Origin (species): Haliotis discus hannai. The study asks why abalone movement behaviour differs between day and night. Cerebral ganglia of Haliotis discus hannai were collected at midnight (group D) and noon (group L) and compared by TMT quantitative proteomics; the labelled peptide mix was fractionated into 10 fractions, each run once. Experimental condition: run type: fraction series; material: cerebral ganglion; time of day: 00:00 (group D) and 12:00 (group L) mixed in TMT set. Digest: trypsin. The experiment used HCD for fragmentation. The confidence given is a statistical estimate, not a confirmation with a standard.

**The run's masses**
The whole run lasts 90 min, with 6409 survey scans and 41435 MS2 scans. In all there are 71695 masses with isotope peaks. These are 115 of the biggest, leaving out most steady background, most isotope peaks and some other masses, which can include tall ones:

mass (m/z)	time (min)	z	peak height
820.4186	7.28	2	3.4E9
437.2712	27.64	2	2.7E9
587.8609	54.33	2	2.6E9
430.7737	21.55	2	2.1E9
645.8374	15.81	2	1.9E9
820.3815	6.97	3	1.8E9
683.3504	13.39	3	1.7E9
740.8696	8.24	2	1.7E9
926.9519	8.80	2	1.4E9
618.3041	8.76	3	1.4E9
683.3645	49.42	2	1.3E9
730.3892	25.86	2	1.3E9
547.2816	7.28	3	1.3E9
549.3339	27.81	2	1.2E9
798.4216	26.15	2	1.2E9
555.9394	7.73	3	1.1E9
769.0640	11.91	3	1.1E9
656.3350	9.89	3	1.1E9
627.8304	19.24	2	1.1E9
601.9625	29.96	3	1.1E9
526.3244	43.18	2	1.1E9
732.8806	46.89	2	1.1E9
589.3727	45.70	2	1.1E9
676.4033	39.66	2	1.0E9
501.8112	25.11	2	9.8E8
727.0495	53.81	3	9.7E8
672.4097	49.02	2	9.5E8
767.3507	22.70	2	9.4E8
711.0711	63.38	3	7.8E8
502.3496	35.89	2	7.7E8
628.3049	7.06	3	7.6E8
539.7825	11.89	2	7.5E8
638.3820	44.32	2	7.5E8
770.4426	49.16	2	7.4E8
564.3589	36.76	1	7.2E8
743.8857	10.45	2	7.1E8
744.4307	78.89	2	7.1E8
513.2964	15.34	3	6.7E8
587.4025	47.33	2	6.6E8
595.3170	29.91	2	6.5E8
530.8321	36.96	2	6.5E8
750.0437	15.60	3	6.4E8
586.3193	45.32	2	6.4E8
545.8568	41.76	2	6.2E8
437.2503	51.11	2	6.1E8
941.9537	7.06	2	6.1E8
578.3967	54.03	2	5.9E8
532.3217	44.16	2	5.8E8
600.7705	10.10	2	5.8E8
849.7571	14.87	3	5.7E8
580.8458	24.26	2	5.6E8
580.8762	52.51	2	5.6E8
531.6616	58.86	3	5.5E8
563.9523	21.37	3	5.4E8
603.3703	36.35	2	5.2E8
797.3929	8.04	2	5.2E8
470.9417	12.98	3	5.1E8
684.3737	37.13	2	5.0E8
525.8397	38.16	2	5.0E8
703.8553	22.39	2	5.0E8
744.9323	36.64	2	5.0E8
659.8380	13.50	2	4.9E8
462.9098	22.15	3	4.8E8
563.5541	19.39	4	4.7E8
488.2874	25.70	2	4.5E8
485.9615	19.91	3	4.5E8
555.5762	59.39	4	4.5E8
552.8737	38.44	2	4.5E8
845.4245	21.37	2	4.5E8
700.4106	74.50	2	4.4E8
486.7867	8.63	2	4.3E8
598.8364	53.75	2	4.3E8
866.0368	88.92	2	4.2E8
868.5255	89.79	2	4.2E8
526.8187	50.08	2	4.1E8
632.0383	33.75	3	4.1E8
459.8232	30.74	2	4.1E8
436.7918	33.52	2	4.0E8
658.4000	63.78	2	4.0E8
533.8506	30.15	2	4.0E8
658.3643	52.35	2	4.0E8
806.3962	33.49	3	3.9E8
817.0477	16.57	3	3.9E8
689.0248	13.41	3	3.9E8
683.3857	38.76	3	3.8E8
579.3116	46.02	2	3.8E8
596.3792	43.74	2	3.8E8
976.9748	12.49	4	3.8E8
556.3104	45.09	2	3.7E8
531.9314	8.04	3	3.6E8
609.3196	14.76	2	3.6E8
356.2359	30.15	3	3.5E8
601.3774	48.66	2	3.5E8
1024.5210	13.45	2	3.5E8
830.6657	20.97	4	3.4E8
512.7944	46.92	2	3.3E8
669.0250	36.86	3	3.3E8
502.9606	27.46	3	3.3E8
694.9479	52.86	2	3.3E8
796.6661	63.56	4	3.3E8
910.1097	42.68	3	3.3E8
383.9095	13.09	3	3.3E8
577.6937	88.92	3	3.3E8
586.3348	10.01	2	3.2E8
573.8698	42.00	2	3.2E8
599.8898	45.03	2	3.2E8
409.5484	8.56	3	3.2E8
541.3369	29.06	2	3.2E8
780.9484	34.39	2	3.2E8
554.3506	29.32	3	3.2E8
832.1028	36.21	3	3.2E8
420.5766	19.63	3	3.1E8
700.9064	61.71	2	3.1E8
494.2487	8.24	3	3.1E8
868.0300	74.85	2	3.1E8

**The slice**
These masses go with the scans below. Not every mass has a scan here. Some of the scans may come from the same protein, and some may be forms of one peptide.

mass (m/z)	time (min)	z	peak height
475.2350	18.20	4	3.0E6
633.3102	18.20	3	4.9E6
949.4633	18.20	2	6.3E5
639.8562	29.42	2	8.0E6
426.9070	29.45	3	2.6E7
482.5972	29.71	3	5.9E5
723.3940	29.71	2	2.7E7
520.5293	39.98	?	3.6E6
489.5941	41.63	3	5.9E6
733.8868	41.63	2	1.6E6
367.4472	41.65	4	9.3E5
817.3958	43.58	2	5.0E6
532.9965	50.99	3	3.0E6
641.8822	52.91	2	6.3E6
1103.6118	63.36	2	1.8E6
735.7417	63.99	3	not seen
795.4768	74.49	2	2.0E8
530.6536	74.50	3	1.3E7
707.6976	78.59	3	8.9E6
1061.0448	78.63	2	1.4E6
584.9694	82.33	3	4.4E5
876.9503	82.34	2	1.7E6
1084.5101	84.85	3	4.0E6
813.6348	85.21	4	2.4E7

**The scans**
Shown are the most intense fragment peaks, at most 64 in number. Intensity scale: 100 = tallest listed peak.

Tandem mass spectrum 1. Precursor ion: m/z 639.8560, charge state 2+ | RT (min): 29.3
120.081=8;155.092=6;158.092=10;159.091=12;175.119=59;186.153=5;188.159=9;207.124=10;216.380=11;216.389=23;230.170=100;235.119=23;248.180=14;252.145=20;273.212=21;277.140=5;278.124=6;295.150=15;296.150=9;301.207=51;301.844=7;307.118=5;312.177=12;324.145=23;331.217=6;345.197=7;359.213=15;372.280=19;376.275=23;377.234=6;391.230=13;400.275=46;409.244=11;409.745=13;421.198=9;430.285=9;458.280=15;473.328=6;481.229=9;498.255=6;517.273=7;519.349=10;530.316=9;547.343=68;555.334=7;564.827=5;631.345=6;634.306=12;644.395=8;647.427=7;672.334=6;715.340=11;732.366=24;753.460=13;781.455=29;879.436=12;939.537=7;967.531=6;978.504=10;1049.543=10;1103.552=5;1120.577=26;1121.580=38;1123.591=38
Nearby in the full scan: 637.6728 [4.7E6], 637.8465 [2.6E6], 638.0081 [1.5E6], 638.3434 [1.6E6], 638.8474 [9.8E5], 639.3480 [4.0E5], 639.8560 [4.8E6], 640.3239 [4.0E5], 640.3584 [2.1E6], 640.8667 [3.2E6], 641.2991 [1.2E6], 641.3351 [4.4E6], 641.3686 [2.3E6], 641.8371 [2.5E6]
Leading candidate: [TMT6plex]-AVFPHWHR
Probability: 0.99
Competing matches: none close
From: Hemocyanin type 1 (A0A7R6RYX0, Haliotis discus)
Fragment annotation: 120.081 [Imm-F]; 158.092 [y1-NH3]; 159.091 [Imm-W]; 175.119 [y1]; 207.124 [int(PH-CO)]; 230.170 [tag ion]; 235.119 [int(PH)]; 273.212 [a1]; 295.150 [y2-NH3]; 296.150 [int(HW-CO)]; 301.207 [b1]; 312.177 [y2]; 324.145 [int(HW)]; 372.280 [a2]; 391.230 [b5++]; 400.275 [b2]; 421.198 [int(PHW)]; 481.229 [y3-NH3]; 498.255 [y3]; 519.349 [a3]; 547.343 [b3]; 631.345 [prec-NH3++]; 644.395 [b4]; 715.340 [y5-NH3]; 732.366 [y5]; 753.460 [a5]; 781.455 [b5]; 879.436 [y6]; 939.537 [a6]; 967.531 [b6]; 978.504 [y7]

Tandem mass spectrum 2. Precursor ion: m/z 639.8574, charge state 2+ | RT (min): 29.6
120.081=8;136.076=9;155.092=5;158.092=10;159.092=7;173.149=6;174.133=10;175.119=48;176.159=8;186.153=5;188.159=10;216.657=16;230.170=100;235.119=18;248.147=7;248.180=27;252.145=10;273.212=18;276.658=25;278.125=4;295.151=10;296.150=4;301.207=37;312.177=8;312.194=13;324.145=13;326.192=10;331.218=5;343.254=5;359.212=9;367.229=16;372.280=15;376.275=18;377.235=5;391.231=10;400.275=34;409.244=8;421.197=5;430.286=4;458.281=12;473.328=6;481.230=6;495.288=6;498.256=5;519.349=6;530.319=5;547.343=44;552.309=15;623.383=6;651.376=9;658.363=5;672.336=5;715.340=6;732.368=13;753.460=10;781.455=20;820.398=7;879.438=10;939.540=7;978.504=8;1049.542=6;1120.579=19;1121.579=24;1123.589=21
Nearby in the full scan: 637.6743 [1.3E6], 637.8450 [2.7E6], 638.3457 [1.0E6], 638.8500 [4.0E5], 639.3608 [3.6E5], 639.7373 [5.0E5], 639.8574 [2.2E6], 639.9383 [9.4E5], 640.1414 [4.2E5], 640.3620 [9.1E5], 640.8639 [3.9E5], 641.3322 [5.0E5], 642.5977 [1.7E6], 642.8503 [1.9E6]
The same precursor as scan 1 and at about the same time. Recurring here: that scan's b5, b5++, y1, y2, y3, y5, y6 and y7.
Leading candidate: [TMT6plex]-AVFPHWHR
Probability: 0.99
Competing matches: none close
From: Hemocyanin type 1 (A0A7R6RYX0, Haliotis discus)
Fragment annotation: 120.081 [Imm-F]; 158.092 [y1-NH3]; 159.092 [Imm-W]; 175.119 [y1]; 230.170 [tag ion]; 273.212 [a1]; 295.151 [y2-NH3]; 301.207 [b1]; 312.177 [y2]; 372.280 [a2]; 391.231 [b5++]; 400.275 [b2]; 421.197 [int(PHW)]; 481.230 [y3-NH3]; 498.256 [y3]; 519.349 [a3]; 547.343 [b3]; 715.340 [y5-NH3]; 732.368 [y5]; 753.460 [a5]; 781.455 [b5]; 879.438 [y6]; 978.504 [y7]

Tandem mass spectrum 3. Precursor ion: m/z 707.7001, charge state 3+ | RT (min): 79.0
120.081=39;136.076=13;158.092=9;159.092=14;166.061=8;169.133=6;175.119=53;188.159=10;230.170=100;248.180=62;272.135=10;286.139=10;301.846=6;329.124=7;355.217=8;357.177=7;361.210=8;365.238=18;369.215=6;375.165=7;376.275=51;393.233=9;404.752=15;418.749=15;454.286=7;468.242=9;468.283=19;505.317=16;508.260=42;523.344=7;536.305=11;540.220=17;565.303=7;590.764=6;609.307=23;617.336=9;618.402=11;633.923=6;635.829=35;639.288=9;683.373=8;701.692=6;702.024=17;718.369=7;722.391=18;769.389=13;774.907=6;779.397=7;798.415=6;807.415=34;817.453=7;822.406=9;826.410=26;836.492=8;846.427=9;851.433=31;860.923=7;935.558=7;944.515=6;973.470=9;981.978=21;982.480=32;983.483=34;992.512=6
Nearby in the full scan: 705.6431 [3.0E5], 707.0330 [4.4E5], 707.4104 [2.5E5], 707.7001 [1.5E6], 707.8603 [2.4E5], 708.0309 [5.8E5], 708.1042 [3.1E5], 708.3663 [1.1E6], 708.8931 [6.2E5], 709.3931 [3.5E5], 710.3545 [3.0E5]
Leading candidate: unknown

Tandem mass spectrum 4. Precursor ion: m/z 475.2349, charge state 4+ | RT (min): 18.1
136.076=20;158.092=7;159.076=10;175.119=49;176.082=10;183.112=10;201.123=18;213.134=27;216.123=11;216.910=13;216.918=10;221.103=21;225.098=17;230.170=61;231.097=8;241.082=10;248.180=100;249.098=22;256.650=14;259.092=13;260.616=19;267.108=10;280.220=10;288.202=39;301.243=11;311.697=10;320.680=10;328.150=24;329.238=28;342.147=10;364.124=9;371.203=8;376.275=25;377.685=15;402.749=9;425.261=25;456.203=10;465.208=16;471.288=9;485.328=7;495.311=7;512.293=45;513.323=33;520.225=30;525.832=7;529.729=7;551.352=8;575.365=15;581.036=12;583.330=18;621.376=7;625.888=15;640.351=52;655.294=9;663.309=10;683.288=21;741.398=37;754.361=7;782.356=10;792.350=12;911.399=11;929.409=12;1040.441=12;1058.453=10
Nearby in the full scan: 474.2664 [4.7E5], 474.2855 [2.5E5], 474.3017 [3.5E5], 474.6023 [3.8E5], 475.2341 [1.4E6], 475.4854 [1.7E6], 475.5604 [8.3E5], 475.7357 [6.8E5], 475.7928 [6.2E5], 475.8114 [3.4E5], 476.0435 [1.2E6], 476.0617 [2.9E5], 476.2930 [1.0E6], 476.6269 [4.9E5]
Leading candidate: EHDRYVEEVTGASHIR
Probability: 0.99
Competing matches: none close
From: Hemocyanin type 1 (A0A7R6RYX0, Haliotis discus)
Fragment annotation: 136.076 [Imm-Y]; 158.092 [y1-NH3]; 159.076 [int(TG)]; 175.119 [y1]; 183.112 [int(VT-H2O)]; 201.123 [int(VT)]; 213.134 [y3++]; 225.098 [int(SH)]; 231.097 [int(EE-CO)]; 241.082 [int(EE-H2O)]; 249.098 [b2-H2O]; 256.650 [y4++]; 259.092 [int(EE)]; 260.616 [b4-H2O++]; 267.108 [b2]; 288.202 [y2]; 320.680 [y6++]; 342.147 [b5-H2O++]; 364.124 [b3-H2O]; 371.203 [y7++]; 425.261 [y3]; 456.203 [b7-H2O++]; 465.208 [b7++]; 512.293 [y4]; 520.225 [b4-H2O]; 529.729 [b8++]; 583.330 [y5]; 640.351 [y6]; 683.288 [b5-H2O]; 741.398 [y7]; 782.356 [b6-H2O]; 911.399 [b7-H2O]; 929.409 [b7]; 1040.441 [b8-H2O]; 1058.453 [b8]

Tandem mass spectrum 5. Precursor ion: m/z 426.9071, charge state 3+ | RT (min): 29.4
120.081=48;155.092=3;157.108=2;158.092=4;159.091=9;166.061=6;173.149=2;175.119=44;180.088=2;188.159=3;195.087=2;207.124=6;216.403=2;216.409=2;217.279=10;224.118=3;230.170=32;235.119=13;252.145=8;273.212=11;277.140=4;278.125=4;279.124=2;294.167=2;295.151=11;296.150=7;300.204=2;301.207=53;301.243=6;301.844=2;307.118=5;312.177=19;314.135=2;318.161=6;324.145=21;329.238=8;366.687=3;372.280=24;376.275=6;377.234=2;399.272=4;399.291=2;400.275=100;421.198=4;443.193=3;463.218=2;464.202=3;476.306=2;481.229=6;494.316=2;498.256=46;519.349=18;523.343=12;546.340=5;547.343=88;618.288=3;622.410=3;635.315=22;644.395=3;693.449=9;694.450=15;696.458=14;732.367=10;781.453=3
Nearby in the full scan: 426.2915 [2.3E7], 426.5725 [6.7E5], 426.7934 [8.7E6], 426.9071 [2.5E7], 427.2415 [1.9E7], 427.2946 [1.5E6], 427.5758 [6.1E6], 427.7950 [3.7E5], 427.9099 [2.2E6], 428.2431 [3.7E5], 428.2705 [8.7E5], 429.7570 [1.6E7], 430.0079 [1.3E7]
Same neutral mass as scan 2, in a different charge state and at about the same time. The peaks in common include that scan's b1, b2, b3, b5, y1, y2, y3 and y5.
Leading candidate: [TMT6plex]-AVFPHWHR
Probability: 0.99
Competing matches: none close
From: Hemocyanin type 1 (A0A7R6RYX0, Haliotis discus)
Fragment annotation: 120.081 [Imm-F]; 157.108 [y1-H2O]; 158.092 [y1-NH3]; 159.091 [Imm-W]; 175.119 [y1]; 207.124 [int(PH-CO)]; 230.170 [tag ion]; 235.119 [int(PH)]; 273.212 [a1]; 294.167 [y2-H2O]; 295.151 [y2-NH3]; 296.150 [int(HW-CO)]; 301.207 [b1]; 312.177 [y2]; 318.161 [y4++]; 324.145 [int(HW)]; 366.687 [y5++]; 372.280 [a2]; 400.275 [b2]; 421.198 [int(PHW)]; 481.229 [y3-NH3]; 498.256 [y3]; 519.349 [a3]; 547.343 [b3]; 618.288 [y4-NH3]; 635.315 [y4]; 644.395 [b4]; 732.367 [y5]; 781.453 [b5]

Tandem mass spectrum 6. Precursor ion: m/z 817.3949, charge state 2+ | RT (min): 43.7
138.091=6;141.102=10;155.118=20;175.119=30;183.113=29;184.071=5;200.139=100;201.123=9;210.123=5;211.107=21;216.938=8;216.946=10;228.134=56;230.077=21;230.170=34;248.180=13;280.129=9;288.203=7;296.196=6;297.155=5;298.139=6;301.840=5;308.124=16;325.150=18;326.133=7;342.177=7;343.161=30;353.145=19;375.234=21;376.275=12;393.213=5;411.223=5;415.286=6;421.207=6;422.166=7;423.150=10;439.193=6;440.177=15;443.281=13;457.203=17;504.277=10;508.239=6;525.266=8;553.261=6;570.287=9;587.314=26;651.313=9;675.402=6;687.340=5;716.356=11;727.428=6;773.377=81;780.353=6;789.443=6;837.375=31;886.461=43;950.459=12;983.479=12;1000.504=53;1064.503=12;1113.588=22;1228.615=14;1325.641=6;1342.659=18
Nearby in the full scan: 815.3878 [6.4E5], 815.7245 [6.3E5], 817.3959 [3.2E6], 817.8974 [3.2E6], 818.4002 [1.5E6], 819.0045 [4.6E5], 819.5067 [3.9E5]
Leading candidate: NLNDLNLGEM[Oxidation]ESLR
Probability: 0.99
Competing matches: none close
From: Hemocyanin type 1 (A0A7R6RYX0, Haliotis discus)
Fragment annotation: 175.119 [y1]; 200.139 [a2]; 210.123 [b2-H2O]; 211.107 [b2-NH3]; 228.134 [b2]; 288.203 [y2]; 325.150 [b3-NH3]; 342.177 [b3]; 343.161 [int(LND)]; 375.234 [y3]; 439.193 [b4-H2O]; 440.177 [b4-NH3]; 457.203 [b4]; 504.277 [y4]; 553.261 [b5-NH3]; 570.287 [b5]; 587.314 [y5-CH4SO]; 651.313 [y5]; 716.356 [y6-CH4SO]; 773.377 [y7-CH4SO]; 780.353 [y6]; 837.375 [y7]; 886.461 [y8-CH4SO]; 950.459 [y8]; 983.479 [b9]; 1000.504 [y9-CH4SO]; 1064.503 [y9]; 1113.588 [y10-CH4SO]; 1228.615 [y11-CH4SO]; 1342.659 [y12-CH4SO]

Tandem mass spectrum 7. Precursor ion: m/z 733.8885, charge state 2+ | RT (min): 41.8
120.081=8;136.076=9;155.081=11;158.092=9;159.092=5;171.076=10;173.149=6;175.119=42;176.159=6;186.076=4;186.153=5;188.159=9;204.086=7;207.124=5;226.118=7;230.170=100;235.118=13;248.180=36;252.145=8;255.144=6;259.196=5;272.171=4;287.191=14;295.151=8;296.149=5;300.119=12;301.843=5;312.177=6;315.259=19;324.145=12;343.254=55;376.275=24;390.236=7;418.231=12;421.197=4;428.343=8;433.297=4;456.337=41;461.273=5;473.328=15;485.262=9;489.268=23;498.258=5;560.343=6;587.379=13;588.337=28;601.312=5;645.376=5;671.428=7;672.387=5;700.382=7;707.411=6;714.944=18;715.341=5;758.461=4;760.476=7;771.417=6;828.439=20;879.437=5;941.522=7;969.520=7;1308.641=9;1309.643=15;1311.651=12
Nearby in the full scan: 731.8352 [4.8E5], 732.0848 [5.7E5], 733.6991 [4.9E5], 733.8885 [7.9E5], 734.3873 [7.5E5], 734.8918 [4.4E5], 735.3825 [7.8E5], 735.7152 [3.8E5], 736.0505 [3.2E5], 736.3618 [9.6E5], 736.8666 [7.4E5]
Relative to scan 2, this peptide measures about 188.06 Da heavier. Recurring here: scan 2's y1, y2, y3 and y6. Shifted by that mass, divided by the ion's charge: that scan's b1 to 489.268 (b3 here), b2 to 588.337 (b4 here), b5 to 969.520 (b7 here), b5++ to 485.262 (b7++ here).
Leading candidate: [TMT6plex]-GMAVFPHWHR
Probability: 0.99
Competing matches: none close
From: Hemocyanin type 1 (A0A7R6RYX0, Haliotis discus)
Fragment annotation: 120.081 [Imm-F]; 158.092 [y1-NH3]; 159.092 [Imm-W]; 175.119 [y1]; 230.170 [tag ion]; 259.196 [a1]; 287.191 [b1]; 295.151 [y2-NH3]; 312.177 [y2]; 390.236 [a2]; 418.231 [b2]; 421.197 [int(PHW)]; 461.273 [a3]; 485.262 [b7++]; 489.268 [b3]; 498.258 [y3]; 560.343 [a4]; 588.337 [b4]; 715.341 [y5-NH3]; 879.437 [y6]; 941.522 [a7]; 969.520 [b7]

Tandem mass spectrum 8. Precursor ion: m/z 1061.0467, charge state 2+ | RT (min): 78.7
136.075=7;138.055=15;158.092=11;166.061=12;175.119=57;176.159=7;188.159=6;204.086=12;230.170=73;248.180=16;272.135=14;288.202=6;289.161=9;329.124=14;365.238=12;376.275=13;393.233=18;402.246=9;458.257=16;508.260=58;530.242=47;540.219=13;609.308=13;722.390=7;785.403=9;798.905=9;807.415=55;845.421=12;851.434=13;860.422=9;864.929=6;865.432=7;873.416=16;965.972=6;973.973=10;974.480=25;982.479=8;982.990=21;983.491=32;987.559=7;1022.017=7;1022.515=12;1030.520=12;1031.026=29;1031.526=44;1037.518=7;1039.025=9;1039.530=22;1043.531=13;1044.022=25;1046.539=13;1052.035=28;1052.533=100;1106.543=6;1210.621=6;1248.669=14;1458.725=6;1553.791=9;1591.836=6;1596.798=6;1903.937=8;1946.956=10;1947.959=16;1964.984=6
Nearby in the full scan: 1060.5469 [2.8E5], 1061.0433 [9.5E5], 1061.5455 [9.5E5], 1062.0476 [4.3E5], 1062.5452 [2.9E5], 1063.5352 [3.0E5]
Leading candidate: [TMT6plex]-YDTLEFNGLSISQLNR + a sodium ion in place of a proton (+21.982 Da) (site open)
Probability: 0.90
Competing matches: none close
From: Hemocyanin type 1 (A0A7R6RYX0, Haliotis discus)
Fragment annotation: 136.075 [Imm-Y]; 158.092 [y1-NH3]; 175.119 [y1]; 230.170 [tag ion]; 272.135 [y2-NH3]; 289.161 [y2]; 365.238 [a1]; 393.233 [b1]; 402.246 [y3]; 508.260 [b2]; 609.308 [b3]; 722.390 [b4]; 798.905 [y14-NH3++]; 807.415 [y14++]; 845.421 [a5]; 864.929 [y15++]; 865.432 [y15++ isotope]; 873.416 [b5]; 987.559 [y9]; 1052.035 [prec-H2O++]; 1052.533 [prec-NH3++]; 1248.669 [y11]; 1596.798 [y14-NH3]; 1946.956 [b15]; 1947.959 [b15 isotope]

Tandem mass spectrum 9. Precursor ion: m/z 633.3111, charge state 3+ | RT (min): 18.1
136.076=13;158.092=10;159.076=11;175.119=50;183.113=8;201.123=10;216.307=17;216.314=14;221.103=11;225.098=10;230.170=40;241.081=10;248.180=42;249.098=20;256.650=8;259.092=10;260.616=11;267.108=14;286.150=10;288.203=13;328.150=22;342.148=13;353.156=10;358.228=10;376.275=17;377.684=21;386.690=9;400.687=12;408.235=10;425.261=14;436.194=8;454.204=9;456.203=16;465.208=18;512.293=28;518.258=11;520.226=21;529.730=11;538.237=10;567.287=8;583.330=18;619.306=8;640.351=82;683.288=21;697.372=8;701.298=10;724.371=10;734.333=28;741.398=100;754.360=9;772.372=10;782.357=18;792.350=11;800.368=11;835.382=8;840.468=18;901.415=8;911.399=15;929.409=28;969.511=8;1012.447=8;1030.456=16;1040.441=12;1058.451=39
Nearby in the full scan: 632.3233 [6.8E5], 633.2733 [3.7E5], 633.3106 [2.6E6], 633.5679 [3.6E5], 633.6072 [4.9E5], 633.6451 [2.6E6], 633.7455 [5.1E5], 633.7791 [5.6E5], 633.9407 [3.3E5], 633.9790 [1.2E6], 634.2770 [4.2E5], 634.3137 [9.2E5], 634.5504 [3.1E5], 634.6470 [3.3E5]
The same neutral mass as scan 4, at another charge and at about the same time. The peaks in common include that scan's y1, y2, y3, y4, y4++, y5, y6 and y7.
Leading candidate: EHDRYVEEVTGASHIR
Probability: 0.99
Competing matches: none close
From: Hemocyanin type 1 (A0A7R6RYX0, Haliotis discus)
Fragment annotation: 136.076 [Imm-Y]; 158.092 [y1-NH3]; 159.076 [int(TG)]; 175.119 [y1]; 183.113 [int(VT-H2O)]; 201.123 [int(VT)]; 225.098 [int(SH)]; 241.081 [int(EE-H2O)]; 249.098 [b2-H2O]; 256.650 [y4++]; 259.092 [int(EE)]; 260.616 [b4-H2O++]; 267.108 [b2]; 288.203 [y2]; 342.148 [b5-H2O++]; 353.156 [int(GASH)]; 400.687 [b6++]; 408.235 [y3-NH3]; 425.261 [y3]; 456.203 [b7-H2O++]; 465.208 [b7++]; 512.293 [y4]; 520.226 [b4-H2O]; 529.730 [b8++]; 538.237 [b4]; 583.330 [y5]; 640.351 [y6]; 683.288 [b5-H2O]; 701.298 [b5]; 724.371 [y7-NH3]; 741.398 [y7]; 772.372 [a6]; 782.357 [b6-H2O]; 800.368 [b6]; 840.468 [y8]; 901.415 [a7]; 911.399 [b7-H2O]; 929.409 [b7]; 969.511 [y9]; 1030.456 [a8]; 1040.441 [b8-H2O]; 1058.451 [b8]

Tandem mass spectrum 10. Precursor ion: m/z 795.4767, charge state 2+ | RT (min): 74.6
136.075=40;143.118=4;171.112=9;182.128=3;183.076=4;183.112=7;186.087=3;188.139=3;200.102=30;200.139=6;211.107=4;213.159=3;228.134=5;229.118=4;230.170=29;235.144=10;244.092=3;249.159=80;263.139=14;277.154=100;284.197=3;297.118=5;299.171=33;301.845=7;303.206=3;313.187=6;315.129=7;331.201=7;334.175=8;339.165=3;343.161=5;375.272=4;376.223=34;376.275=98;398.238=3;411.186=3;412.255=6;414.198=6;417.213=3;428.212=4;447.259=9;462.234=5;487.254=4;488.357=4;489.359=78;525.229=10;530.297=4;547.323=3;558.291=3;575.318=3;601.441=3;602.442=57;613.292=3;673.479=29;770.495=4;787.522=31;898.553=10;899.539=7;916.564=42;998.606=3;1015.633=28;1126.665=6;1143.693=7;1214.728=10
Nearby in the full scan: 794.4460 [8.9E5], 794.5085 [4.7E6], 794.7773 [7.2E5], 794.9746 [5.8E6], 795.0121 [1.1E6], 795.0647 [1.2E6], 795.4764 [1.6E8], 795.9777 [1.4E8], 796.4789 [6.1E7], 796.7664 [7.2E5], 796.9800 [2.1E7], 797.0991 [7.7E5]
Leading candidate: LYVAQVENALLK[TMT6plex]
Probability: 0.99
Competing matches: none close
From: Hemocyanin type 1 (A0A7R6RYX0, Haliotis discus)
Fragment annotation: 136.075 [Imm-Y]; 143.118 [int(VA-CO)]; 171.112 [int(VA)]; 186.087 [int(NA)]; 200.102 [int(AQ)]; 200.139 [int(QV-CO)]; 211.107 [int(VE-H2O)]; 228.134 [int(QV)]; 229.118 [int(VE)]; 230.170 [tag ion]; 235.144 [int(YV-CO)]; 244.092 [int(EN)]; 249.159 [a2]; 263.139 [int(YV)]; 277.154 [b2]; 297.118 [int(ENA-H2O)]; 299.171 [int(VAQ)]; 315.129 [int(ENA)]; 334.175 [int(YVA)]; 343.161 [int(VEN)]; 376.223 [b3]; 376.275 [y1]; 398.238 [int(VAQV)]; 412.255 [int(NALL)]; 414.198 [int(VENA)]; 428.212 [int(AQVE)]; 447.259 [b4]; 462.234 [int(YVAQ)]; 489.359 [y2]; 547.323 [a5]; 558.291 [b5-NH3]; 575.318 [b5]; 602.442 [y3]; 673.479 [y4]; 770.495 [y5-NH3]; 787.522 [y5]; 898.553 [y6-H2O]; 899.539 [y6-NH3]; 916.564 [y6]; 998.606 [y7-NH3]; 1015.633 [y7]; 1126.665 [y8-NH3]; 1143.693 [y8]; 1214.728 [y9]

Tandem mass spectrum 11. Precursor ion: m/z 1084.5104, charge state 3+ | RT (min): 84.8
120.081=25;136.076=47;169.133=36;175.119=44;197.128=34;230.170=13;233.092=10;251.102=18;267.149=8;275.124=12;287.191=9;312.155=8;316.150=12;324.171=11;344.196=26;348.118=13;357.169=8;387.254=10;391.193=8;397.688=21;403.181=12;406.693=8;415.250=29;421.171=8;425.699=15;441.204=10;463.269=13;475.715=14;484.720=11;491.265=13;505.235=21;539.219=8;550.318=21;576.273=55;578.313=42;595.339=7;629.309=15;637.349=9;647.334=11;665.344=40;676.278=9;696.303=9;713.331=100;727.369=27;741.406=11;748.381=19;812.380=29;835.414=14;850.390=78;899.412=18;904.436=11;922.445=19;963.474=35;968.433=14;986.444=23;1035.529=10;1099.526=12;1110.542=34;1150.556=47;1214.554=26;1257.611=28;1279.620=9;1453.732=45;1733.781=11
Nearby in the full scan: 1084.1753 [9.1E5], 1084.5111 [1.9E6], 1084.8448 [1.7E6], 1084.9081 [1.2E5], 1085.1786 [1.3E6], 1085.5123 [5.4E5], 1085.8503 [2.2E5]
Leading candidate: [TMT6plex]-GQYSMSSLEYSAFDPVFFLHHANTDR as its M+3 isotope
Probability: 0.90
Competing matches: none close
From: Hemocyanin type 1 (A0A7R6RYX0, Haliotis discus)
Fragment annotation: 120.081 [Imm-F]; 136.076 [Imm-Y]; 169.133 [int(PV-CO)]; 175.119 [y1]; 197.128 [int(PV)]; 230.170 [tag ion]; 233.092 [int(YS-H2O)]; 251.102 [int(YS)]; 275.124 [int(HH)]; 287.191 [b1]; 312.155 [int(DPV)]; 344.196 [int(PVF)]; 357.169 [y6++]; 387.254 [a2]; 391.193 [y3]; 415.250 [b2]; 421.171 [int(SAFD)]; 425.699 [y7++]; 491.265 [int(PVFF)]; 505.235 [y4]; 550.318 [a3]; 576.273 [y5]; 578.313 [b3]; 629.309 [y10++]; 637.349 [a4]; 647.334 [b4-H2O]; 665.344 [b4]; 696.303 [y6-NH3]; 713.331 [y6]; 727.369 [y12++]; 741.406 [int(PVFFLH)]; 850.390 [y7]; 963.474 [y8]; 1110.542 [y9]; 1257.611 [y10]; 1453.732 [y12]

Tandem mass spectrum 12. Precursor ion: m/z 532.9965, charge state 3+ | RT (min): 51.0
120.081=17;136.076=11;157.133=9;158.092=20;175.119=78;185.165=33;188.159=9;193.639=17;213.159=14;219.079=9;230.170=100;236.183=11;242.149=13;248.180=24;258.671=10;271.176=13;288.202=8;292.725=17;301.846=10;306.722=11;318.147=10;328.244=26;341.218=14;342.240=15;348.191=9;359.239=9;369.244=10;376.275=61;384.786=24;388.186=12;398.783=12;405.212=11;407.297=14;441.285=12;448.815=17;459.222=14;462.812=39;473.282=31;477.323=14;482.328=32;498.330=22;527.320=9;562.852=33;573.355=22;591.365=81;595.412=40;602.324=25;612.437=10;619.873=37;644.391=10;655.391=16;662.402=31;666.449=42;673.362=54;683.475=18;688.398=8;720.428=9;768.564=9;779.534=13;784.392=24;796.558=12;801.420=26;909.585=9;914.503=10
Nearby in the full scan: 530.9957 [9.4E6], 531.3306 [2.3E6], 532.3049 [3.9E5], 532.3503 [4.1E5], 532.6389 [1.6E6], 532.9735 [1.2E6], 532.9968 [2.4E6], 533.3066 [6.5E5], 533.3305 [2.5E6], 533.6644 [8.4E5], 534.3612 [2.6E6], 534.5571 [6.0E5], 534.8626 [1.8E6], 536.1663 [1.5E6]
Leading candidate: [TMT6plex]-RLLALQAENALR
Probability: 0.99
Competing matches: none close
From: Hemocyanin type 1 (A0A7R6RYX0, Haliotis discus)
Fragment annotation: 158.092 [y1-NH3]; 175.119 [y1]; 193.639 [b1++]; 230.170 [tag ion]; 242.149 [int(LQ)]; 271.176 [y2-NH3]; 288.202 [y2]; 306.722 [b3++]; 342.240 [b4++]; 359.239 [y3]; 398.783 [b5++]; 462.812 [b6++]; 473.282 [y4]; 482.328 [b2-NH3]; 498.330 [b7++]; 527.320 [prec-NH3+++]; 562.852 [b8++]; 595.412 [b3-NH3]; 602.324 [y5]; 612.437 [b3]; 619.873 [b9++]; 655.391 [b10++]; 666.449 [b4-NH3]; 673.362 [y6]; 683.475 [b4]; 768.564 [a5]; 779.534 [b5-NH3]; 784.392 [y7-NH3]; 796.558 [b5]; 801.420 [y7]; 914.503 [y8]

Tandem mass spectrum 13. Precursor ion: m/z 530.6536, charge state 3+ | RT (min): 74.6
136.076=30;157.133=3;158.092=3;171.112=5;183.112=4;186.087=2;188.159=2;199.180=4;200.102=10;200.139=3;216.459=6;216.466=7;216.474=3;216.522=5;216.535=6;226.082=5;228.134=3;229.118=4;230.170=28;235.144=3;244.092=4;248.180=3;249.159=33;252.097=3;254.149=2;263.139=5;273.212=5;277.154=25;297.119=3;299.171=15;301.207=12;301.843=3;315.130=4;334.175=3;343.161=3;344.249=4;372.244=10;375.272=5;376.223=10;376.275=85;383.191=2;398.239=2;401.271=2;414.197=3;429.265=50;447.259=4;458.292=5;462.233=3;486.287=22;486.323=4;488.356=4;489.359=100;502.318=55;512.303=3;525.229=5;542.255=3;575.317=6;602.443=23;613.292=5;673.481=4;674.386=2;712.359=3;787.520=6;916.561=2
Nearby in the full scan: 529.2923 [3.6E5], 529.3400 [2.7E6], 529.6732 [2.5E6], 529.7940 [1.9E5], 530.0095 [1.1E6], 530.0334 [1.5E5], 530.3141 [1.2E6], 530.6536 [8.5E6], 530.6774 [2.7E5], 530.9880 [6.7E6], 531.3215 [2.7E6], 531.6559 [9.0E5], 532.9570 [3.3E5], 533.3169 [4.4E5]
The same neutral mass as scan 10, at another charge and at about the same time. Shared peaks include that scan's b4, b5, y1, y2, y3, y4, y5 and y6.
Leading candidate: LYVAQVENALLK[TMT6plex]
Probability: 0.99
Competing matches: none close
From: Hemocyanin type 1 (A0A7R6RYX0, Haliotis discus)
Fragment annotation: 136.076 [Imm-Y]; 158.092 [int(NA-CO)]; 171.112 [int(VA)]; 186.087 [int(NA)]; 200.102 [int(AQ)]; 200.139 [int(QV-CO)]; 226.082 [int(EN-H2O)]; 228.134 [int(QV)]; 229.118 [int(VE)]; 230.170 [tag ion]; 235.144 [int(YV-CO)]; 244.092 [int(EN)]; 249.159 [a2]; 263.139 [int(YV)]; 277.154 [b2]; 297.119 [int(ENA-H2O)]; 299.171 [int(VAQ)]; 315.130 [int(ENA)]; 334.175 [int(YVA)]; 343.161 [int(VEN)]; 376.223 [b3]; 376.275 [y1]; 398.239 [int(VAQV)]; 414.197 [int(VENA)]; 447.259 [b4]; 462.233 [int(YVAQ)]; 489.359 [y2]; 575.317 [b5]; 602.443 [y3]; 673.481 [y4]; 674.386 [b6]; 787.520 [y5]; 916.561 [y6]

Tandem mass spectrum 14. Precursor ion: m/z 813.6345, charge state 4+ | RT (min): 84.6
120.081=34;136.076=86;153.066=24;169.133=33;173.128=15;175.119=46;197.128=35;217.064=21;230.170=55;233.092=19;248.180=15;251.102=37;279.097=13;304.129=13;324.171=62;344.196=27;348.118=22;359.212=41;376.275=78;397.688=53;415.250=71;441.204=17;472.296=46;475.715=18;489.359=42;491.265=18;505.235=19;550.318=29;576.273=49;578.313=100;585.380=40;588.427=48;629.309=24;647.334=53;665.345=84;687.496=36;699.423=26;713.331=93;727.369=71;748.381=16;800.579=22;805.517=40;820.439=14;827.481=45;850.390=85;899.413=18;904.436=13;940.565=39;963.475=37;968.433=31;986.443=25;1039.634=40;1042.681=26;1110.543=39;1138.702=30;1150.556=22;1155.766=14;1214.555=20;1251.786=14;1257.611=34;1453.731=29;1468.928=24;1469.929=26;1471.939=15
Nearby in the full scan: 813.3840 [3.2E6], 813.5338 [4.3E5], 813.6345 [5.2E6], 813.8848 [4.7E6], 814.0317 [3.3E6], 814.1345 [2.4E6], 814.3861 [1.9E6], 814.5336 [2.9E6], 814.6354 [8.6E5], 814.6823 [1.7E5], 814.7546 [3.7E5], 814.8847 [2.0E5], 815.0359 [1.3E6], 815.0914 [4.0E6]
Leading candidate: [TMT6plex]-GQYSMSSLEYSAFDPVFFLHHANTDR as its M+3 isotope
Probability: 0.90
Competing matches: none close
From: Hemocyanin type 1 (A0A7R6RYX0, Haliotis discus)
Fragment annotation: 120.081 [Imm-F]; 136.076 [Imm-Y]; 169.133 [int(PV-CO)]; 175.119 [y1]; 197.128 [int(PV)]; 230.170 [tag ion]; 233.092 [int(YS-H2O)]; 251.102 [int(YS)]; 344.196 [int(PVF)]; 415.250 [b2]; 491.265 [int(PVFF)]; 505.235 [y4]; 550.318 [a3]; 576.273 [y5]; 578.313 [b3]; 629.309 [y10++]; 647.334 [b4-H2O]; 665.345 [b4]; 713.331 [y6]; 727.369 [y12++]; 850.390 [y7]; 963.475 [y8]; 1110.543 [y9]; 1257.611 [y10]; 1453.731 [y12]

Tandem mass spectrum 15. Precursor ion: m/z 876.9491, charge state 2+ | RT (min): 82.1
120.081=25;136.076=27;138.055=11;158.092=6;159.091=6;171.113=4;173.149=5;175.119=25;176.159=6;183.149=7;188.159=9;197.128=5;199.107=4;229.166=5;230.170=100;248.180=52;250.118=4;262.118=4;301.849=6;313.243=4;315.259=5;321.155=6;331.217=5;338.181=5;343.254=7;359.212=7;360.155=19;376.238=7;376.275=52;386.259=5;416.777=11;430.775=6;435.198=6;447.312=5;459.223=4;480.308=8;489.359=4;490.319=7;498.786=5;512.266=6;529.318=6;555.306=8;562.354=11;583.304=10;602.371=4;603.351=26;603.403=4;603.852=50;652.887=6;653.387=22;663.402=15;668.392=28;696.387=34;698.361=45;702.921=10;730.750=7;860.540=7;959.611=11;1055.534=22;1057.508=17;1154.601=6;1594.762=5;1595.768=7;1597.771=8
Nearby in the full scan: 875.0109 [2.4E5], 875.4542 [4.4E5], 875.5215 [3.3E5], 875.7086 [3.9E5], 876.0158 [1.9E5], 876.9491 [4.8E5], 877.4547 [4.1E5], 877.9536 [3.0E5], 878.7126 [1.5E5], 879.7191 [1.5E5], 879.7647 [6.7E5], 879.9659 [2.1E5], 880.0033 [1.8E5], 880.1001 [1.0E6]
Leading candidate: [TMT6plex]-EH[Oxidation]AIPFDVFNYR
Probability: 0.90
Competing matches: none close
From: Hemocyanin type 1 (A0A7R6RYX0, Haliotis discus)
Fragment annotation: 120.081 [Imm-F]; 136.076 [Imm-Y]; 158.092 [y1-NH3]; 175.119 [y1]; 230.170 [tag ion]; 321.155 [y2-NH3]; 331.217 [a1]; 338.181 [y2]; 359.212 [b1]; 360.155 [int(PFD)]; 435.198 [y3-NH3]; 459.223 [int(PFDV)]; 512.266 [b2]; 555.306 [a3]; 583.304 [b3]; 668.392 [a4]; 696.387 [b4]; 698.361 [y5]; 1055.534 [b7]; 1057.508 [y8]; 1154.601 [b8]

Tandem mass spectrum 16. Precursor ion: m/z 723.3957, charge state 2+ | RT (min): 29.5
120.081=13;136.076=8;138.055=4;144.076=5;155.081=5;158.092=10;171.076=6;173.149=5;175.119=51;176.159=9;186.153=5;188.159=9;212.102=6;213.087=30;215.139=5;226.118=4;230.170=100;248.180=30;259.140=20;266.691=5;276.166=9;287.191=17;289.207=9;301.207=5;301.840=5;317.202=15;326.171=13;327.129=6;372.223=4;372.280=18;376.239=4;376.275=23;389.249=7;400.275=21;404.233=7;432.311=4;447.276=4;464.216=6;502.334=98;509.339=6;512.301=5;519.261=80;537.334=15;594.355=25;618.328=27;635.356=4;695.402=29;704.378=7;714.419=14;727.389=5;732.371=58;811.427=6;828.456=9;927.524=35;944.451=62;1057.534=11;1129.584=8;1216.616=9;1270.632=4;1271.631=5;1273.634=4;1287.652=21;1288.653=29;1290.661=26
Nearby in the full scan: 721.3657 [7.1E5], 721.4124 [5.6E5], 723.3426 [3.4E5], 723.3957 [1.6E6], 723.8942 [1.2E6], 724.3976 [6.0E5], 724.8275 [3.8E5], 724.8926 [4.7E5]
Leading candidate: [TMT6plex]-SSDVNPDIITR
Probability: 0.99
Competing matches: none close
From: Hemocyanin type 1 (A0A7R6RYX0, Haliotis discus)
Fragment annotation: 158.092 [y1-NH3]; 175.119 [y1]; 212.102 [int(NP)]; 213.087 [int(PD)]; 215.139 [int(IT)]; 230.170 [tag ion]; 259.140 [y2-NH3]; 276.166 [y2]; 289.207 [a1]; 317.202 [b1]; 326.171 [int(PDI)]; 327.129 [int(NPD)]; 372.223 [y3-NH3]; 376.239 [a2]; 389.249 [y3]; 404.233 [b2]; 502.334 [y4]; 519.261 [b3]; 618.328 [b4]; 704.378 [a5]; 714.419 [y6]; 732.371 [b5]; 828.456 [y7]; 927.524 [y8]; 944.451 [b7]; 1057.534 [b8]; 1129.584 [y10]

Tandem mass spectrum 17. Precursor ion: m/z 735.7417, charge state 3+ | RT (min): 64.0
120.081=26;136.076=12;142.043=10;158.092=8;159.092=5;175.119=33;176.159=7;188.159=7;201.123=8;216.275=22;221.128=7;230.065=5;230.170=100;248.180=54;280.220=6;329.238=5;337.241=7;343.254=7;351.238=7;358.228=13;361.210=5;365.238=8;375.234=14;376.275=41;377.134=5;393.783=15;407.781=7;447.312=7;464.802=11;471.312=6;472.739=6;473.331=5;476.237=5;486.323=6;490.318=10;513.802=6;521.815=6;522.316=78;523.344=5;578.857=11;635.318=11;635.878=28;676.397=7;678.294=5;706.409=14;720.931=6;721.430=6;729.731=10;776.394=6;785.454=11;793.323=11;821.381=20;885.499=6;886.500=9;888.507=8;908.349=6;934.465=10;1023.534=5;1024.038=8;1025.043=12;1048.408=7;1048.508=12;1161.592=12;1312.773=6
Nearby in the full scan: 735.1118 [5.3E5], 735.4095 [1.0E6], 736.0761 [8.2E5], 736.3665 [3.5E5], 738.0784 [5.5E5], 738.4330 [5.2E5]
Leading candidate: [TMT6plex]-K[TMT6plex]NLNDLNLGEMESLR as its M+1 isotope
Probability: 0.99
Competing matches: none close
From: Hemocyanin type 1 (A0A7R6RYX0, Haliotis discus)
Fragment annotation: 158.092 [y1-NH3]; 175.119 [y1]; 230.170 [tag ion]; 351.238 [b2++]; 375.234 [y3]; 407.781 [b3++]; 464.802 [b4++]; 513.802 [b5-NH3++]; 522.316 [b5++]; 578.857 [b6++]; 635.318 [y5]; 635.878 [b7++]; 720.931 [b9++]; 721.430 [b9++ isotope]; 729.731 [prec-NH3+++]; 785.454 [b10++]; 821.381 [y7]; 934.465 [y8]; 1048.508 [y9]; 1161.592 [y10]

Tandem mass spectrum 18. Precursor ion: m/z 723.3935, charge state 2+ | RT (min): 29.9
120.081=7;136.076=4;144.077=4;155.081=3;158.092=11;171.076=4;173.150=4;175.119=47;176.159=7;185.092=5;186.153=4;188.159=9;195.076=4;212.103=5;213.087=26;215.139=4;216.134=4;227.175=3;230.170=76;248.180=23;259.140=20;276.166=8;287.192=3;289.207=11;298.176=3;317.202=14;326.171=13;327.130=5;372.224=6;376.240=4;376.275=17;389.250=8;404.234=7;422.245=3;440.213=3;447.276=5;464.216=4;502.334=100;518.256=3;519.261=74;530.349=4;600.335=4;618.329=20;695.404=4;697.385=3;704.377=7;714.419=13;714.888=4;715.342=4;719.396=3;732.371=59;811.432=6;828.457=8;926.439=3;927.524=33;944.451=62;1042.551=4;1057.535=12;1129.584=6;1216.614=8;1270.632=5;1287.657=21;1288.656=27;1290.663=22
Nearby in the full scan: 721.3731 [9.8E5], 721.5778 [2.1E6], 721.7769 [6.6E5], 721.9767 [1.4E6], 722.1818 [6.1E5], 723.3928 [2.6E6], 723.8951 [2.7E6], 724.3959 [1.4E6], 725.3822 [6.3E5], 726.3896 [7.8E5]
The same precursor as scan 16 and at about the same time. Recurring here: scan 16's y1, y2, y3, y4, y6, y7, y8 and y10.
Leading candidate: [TMT6plex]-SSDVNPDIITR
Probability: 0.99
Competing matches: none close
From: Hemocyanin type 1 (A0A7R6RYX0, Haliotis discus)
Fragment annotation: 158.092 [y1-NH3]; 175.119 [y1]; 185.092 [int(PD-CO)]; 212.103 [int(NP)]; 213.087 [int(PD)]; 215.139 [int(IT)]; 227.175 [int(II)]; 230.170 [tag ion]; 259.140 [y2-NH3]; 276.166 [y2]; 289.207 [a1]; 317.202 [b1]; 326.171 [int(PDI)]; 327.130 [int(NPD)]; 372.224 [y3-NH3]; 376.240 [a2]; 389.250 [y3]; 404.234 [b2]; 440.213 [int(NPDI)]; 502.334 [y4]; 519.261 [b3]; 600.335 [y5-NH3]; 618.329 [b4]; 697.385 [y6-NH3]; 704.377 [a5]; 714.419 [y6]; 715.342 [b5-NH3]; 732.371 [b5]; 811.432 [y7-NH3]; 828.457 [y7]; 926.439 [b7-H2O]; 927.524 [y8]; 944.451 [b7]; 1042.551 [y9]; 1057.535 [b8]; 1129.584 [y10]

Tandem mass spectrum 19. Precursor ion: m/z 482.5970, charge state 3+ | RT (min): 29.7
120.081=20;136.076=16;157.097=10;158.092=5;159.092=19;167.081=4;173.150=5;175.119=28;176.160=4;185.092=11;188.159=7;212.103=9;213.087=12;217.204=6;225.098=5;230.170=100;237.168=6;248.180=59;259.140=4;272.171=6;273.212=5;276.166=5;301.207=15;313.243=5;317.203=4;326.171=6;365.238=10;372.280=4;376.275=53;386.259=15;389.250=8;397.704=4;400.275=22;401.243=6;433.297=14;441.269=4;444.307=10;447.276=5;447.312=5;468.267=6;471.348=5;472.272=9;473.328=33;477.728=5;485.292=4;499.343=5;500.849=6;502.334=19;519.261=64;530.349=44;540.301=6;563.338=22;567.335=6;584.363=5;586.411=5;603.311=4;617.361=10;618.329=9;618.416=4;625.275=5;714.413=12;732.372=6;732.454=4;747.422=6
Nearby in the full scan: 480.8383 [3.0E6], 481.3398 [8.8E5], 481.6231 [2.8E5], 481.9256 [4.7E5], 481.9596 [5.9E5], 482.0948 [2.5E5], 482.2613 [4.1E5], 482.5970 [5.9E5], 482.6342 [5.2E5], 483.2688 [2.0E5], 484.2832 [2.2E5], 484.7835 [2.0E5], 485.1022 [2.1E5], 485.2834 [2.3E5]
Same neutral mass as scan 18, at another charge and at about the same time. Shared peaks include that scan's b3, b4, b5, y1, y2, y3, y4 and y6.
Leading candidate: [TMT6plex]-SSDVNPDIITR
Probability: 0.99
Competing matches: none close
From: Hemocyanin type 1 (A0A7R6RYX0, Haliotis discus)
Fragment annotation: 158.092 [y1-NH3]; 175.119 [y1]; 230.170 [tag ion]; 259.140 [y2-NH3]; 276.166 [y2]; 317.203 [b1]; 326.171 [int(PDI)]; 389.250 [y3]; 502.334 [y4]; 519.261 [b3]; 540.301 [int(PDIIT)]; 617.361 [y5]; 618.329 [b4]; 714.413 [y6]; 732.372 [b5]

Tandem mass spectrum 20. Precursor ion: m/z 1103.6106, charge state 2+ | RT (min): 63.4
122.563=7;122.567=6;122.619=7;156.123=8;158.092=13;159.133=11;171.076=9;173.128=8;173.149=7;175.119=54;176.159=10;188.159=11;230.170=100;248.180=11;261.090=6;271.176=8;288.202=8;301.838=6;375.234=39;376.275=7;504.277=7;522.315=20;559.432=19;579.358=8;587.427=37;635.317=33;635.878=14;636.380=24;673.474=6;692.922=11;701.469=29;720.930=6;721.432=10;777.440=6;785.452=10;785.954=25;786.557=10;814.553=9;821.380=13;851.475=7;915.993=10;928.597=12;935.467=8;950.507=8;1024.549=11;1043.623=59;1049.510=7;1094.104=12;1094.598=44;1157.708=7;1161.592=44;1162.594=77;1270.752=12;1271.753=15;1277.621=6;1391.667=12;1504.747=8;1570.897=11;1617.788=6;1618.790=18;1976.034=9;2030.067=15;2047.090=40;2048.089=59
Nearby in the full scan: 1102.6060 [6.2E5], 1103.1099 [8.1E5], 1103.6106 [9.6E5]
Leading candidate: [TMT6plex]-K[TMT6plex]NLNDLNLGEMESLR as its M+2 isotope
Probability: 0.98
Competing matches: none close
From: Hemocyanin type 1 (A0A7R6RYX0, Haliotis discus)
Fragment annotation: 158.092 [y1-NH3]; 175.119 [y1]; 230.170 [tag ion]; 261.090 [int(EM)]; 271.176 [y2-NH3]; 288.202 [y2]; 375.234 [y3]; 504.277 [y4]; 559.432 [a1]; 587.427 [b1]; 635.317 [y5]; 635.878 [b7++]; 636.380 [b7++ isotope]; 673.474 [a2]; 701.469 [b2]; 720.930 [b9++]; 721.432 [b9++ isotope]; 785.452 [b10++]; 785.954 [b10++ isotope]; 786.557 [a3]; 814.553 [b3]; 821.380 [y7]; 928.597 [b4]; 1043.623 [b5]; 1161.592 [y10]; 1162.594 [y10 isotope]; 1270.752 [b7]; 1271.753 [b7 isotope]; 1617.788 [y14]; 1618.790 [y14 isotope]

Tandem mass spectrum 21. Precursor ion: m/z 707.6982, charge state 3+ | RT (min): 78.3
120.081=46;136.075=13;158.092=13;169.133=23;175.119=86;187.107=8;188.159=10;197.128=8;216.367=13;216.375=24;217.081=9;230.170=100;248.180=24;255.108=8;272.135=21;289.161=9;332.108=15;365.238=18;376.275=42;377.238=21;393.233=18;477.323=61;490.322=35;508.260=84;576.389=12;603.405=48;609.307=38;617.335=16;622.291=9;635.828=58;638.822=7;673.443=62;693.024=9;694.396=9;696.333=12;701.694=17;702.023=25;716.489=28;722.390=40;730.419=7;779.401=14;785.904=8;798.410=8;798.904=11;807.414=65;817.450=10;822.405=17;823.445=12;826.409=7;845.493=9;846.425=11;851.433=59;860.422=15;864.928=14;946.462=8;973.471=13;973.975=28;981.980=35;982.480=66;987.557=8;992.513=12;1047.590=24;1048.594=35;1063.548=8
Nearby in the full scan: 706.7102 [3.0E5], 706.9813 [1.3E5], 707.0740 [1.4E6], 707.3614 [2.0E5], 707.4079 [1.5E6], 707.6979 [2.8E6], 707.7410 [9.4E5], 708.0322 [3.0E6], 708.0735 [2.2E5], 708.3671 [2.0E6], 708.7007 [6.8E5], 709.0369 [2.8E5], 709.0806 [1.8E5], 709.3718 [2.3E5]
The same neutral mass and time as scan 8, whose b2, b3, b4, y2, y9, y14++ and y15++ are here too. So this is probably the same peptide, although on its own this scan gives no match.
Leading candidate: unassigned

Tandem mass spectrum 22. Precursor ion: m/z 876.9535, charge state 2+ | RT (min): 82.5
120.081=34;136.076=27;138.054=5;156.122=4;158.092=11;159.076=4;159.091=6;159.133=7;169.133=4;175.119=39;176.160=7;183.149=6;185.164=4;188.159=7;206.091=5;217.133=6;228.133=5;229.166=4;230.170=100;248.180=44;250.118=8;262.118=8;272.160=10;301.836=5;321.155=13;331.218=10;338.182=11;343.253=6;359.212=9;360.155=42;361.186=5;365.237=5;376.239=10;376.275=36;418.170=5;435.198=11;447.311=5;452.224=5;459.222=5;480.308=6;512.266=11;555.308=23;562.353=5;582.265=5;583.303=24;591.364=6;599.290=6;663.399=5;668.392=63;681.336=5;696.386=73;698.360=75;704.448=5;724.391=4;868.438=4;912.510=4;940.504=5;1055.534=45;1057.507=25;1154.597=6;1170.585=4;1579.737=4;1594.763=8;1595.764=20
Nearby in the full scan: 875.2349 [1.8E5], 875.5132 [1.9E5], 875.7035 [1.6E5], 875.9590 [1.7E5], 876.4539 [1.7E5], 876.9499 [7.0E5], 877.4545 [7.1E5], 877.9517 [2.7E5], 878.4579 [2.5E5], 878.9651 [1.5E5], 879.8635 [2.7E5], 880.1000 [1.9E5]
The same precursor as scan 15 and at about the same time. Recurring here: that scan's b3, b4, b7, b8, y1, y2, y5 and y8.
Leading candidate: [TMT6plex]-EH[Oxidation]AIPFDVFNYR
Probability: 0.90
Competing matches: none close
From: Hemocyanin type 1 (A0A7R6RYX0, Haliotis discus)
Fragment annotation: 120.081 [Imm-F]; 136.076 [Imm-Y]; 158.092 [y1-NH3]; 175.119 [y1]; 230.170 [tag ion]; 262.118 [int(FN)]; 321.155 [y2-NH3]; 331.218 [a1]; 338.182 [y2]; 359.212 [b1]; 360.155 [int(PFD)]; 361.186 [int(VFN)]; 435.198 [y3-NH3]; 452.224 [y3]; 459.222 [int(PFDV)]; 512.266 [b2]; 555.308 [a3]; 582.265 [y4-NH3]; 583.303 [b3]; 599.290 [y4]; 668.392 [a4]; 681.336 [y5-NH3]; 696.386 [b4]; 698.360 [y5]; 868.438 [prec-NH3++]; 912.510 [a6]; 940.504 [b6]; 1055.534 [b7]; 1057.507 [y8]; 1154.597 [b8]; 1170.585 [y9]

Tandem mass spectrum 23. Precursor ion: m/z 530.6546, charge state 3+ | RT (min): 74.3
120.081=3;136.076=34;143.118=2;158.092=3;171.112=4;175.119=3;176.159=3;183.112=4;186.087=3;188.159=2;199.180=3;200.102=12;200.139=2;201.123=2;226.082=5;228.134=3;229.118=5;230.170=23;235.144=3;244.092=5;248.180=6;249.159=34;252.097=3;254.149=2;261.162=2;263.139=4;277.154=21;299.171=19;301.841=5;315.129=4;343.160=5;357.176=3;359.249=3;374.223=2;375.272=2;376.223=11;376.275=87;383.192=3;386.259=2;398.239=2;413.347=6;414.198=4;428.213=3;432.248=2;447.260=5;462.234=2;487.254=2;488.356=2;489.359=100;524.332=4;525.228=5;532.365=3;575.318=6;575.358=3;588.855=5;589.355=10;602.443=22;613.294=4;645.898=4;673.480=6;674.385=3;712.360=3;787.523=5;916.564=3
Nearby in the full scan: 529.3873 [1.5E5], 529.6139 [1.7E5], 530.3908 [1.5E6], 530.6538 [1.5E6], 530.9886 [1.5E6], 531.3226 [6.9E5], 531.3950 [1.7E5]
Same precursor as scan 13 and at about the same time. Shared peaks include that scan's b5, b6, y1, y2, y3, y4, y5 and y6.
Leading candidate: LYVAQVENALLK[TMT6plex]
Probability: 0.99
Competing matches: none close
From: Hemocyanin type 1 (A0A7R6RYX0, Haliotis discus)
Fragment annotation: 136.076 [Imm-Y]; 143.118 [int(VA-CO)]; 158.092 [int(NA-CO)]; 171.112 [int(VA)]; 186.087 [int(NA)]; 200.102 [int(AQ)]; 200.139 [int(QV-CO)]; 201.123 [int(VE-CO)]; 226.082 [int(EN-H2O)]; 228.134 [int(QV)]; 229.118 [int(VE)]; 230.170 [tag ion]; 235.144 [int(YV-CO)]; 244.092 [int(EN)]; 249.159 [a2]; 263.139 [int(YV)]; 277.154 [b2]; 299.171 [int(VAQ)]; 315.129 [int(ENA)]; 343.160 [int(VEN)]; 357.176 [int(QVE)]; 359.249 [y1-NH3]; 376.223 [b3]; 376.275 [y1]; 398.239 [int(VAQV)]; 414.198 [int(VENA)]; 428.213 [int(AQVE)]; 447.260 [b4]; 462.234 [int(YVAQ)]; 489.359 [y2]; 575.318 [b5]; 602.443 [y3]; 673.480 [y4]; 674.385 [b6]; 787.523 [y5]; 916.564 [y6]

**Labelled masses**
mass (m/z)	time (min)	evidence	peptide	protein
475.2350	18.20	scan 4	EHDRYVEEVTGASHIR	Hemocyanin type 1 (A0A7R6RYX0)
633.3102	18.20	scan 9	EHDRYVEEVTGASHIR	Hemocyanin type 1 (A0A7R6RYX0)
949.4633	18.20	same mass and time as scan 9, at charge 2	EHDRYVEEVTGASHIR	Hemocyanin type 1 (A0A7R6RYX0)
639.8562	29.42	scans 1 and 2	[TMT6plex]-AVFPHWHR	Hemocyanin type 1 (A0A7R6RYX0)
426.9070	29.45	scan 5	[TMT6plex]-AVFPHWHR	Hemocyanin type 1 (A0A7R6RYX0)
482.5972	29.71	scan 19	[TMT6plex]-SSDVNPDIITR	Hemocyanin type 1 (A0A7R6RYX0)
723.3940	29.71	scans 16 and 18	[TMT6plex]-SSDVNPDIITR	Hemocyanin type 1 (A0A7R6RYX0)
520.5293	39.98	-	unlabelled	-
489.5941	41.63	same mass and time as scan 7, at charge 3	[TMT6plex]-GMAVFPHWHR	Hemocyanin type 1 (A0A7R6RYX0)
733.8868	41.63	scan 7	[TMT6plex]-GMAVFPHWHR	Hemocyanin type 1 (A0A7R6RYX0)
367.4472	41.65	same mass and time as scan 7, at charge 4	[TMT6plex]-GMAVFPHWHR	Hemocyanin type 1 (A0A7R6RYX0)
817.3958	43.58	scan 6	NLNDLNLGEM[Oxidation]ESLR	Hemocyanin type 1 (A0A7R6RYX0)
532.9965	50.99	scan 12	[TMT6plex]-RLLALQAENALR	Hemocyanin type 1 (A0A7R6RYX0)
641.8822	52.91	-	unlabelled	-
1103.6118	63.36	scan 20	[TMT6plex]-K[TMT6plex]NLNDLNLGEMESLR as its M+2 isotope	Hemocyanin type 1 (A0A7R6RYX0)
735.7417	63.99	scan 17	[TMT6plex]-K[TMT6plex]NLNDLNLGEMESLR as its M+1 isotope	Hemocyanin type 1 (A0A7R6RYX0)
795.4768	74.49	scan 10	LYVAQVENALLK[TMT6plex]	Hemocyanin type 1 (A0A7R6RYX0)
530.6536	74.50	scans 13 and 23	LYVAQVENALLK[TMT6plex]	Hemocyanin type 1 (A0A7R6RYX0)
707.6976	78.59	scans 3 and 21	unlabelled	-
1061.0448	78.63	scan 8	[TMT6plex]-YDTLEFNGLSISQLNR with a sodium ion in place of a proton (+21.982 Da) (unlocalised)	Hemocyanin type 1 (A0A7R6RYX0)
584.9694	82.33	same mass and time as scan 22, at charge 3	[TMT6plex]-EH[Oxidation]AIPFDVFNYR	Hemocyanin type 1 (A0A7R6RYX0)
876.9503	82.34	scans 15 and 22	[TMT6plex]-EH[Oxidation]AIPFDVFNYR	Hemocyanin type 1 (A0A7R6RYX0)
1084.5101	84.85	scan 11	[TMT6plex]-GQYSMSSLEYSAFDPVFFLHHANTDR as its M+3 isotope	Hemocyanin type 1 (A0A7R6RYX0)
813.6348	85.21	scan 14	[TMT6plex]-GQYSMSSLEYSAFDPVFFLHHANTDR as its M+3 isotope	Hemocyanin type 1 (A0A7R6RYX0)

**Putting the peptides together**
- Scans 1, 2, 4, 5, 6, 7, 8, 9, 10, 11, 12, 13, 14, 15, 16, 17, 18, 19, 20, 22 and 23: 11 peptides of Hemocyanin type 1 (A0A7R6RYX0, Haliotis discus). These scans cover residues 914-934, 1104-1126, 1133-1148, 1261-1291, 1339-1350 and 1452-1477 of its 3420 residues.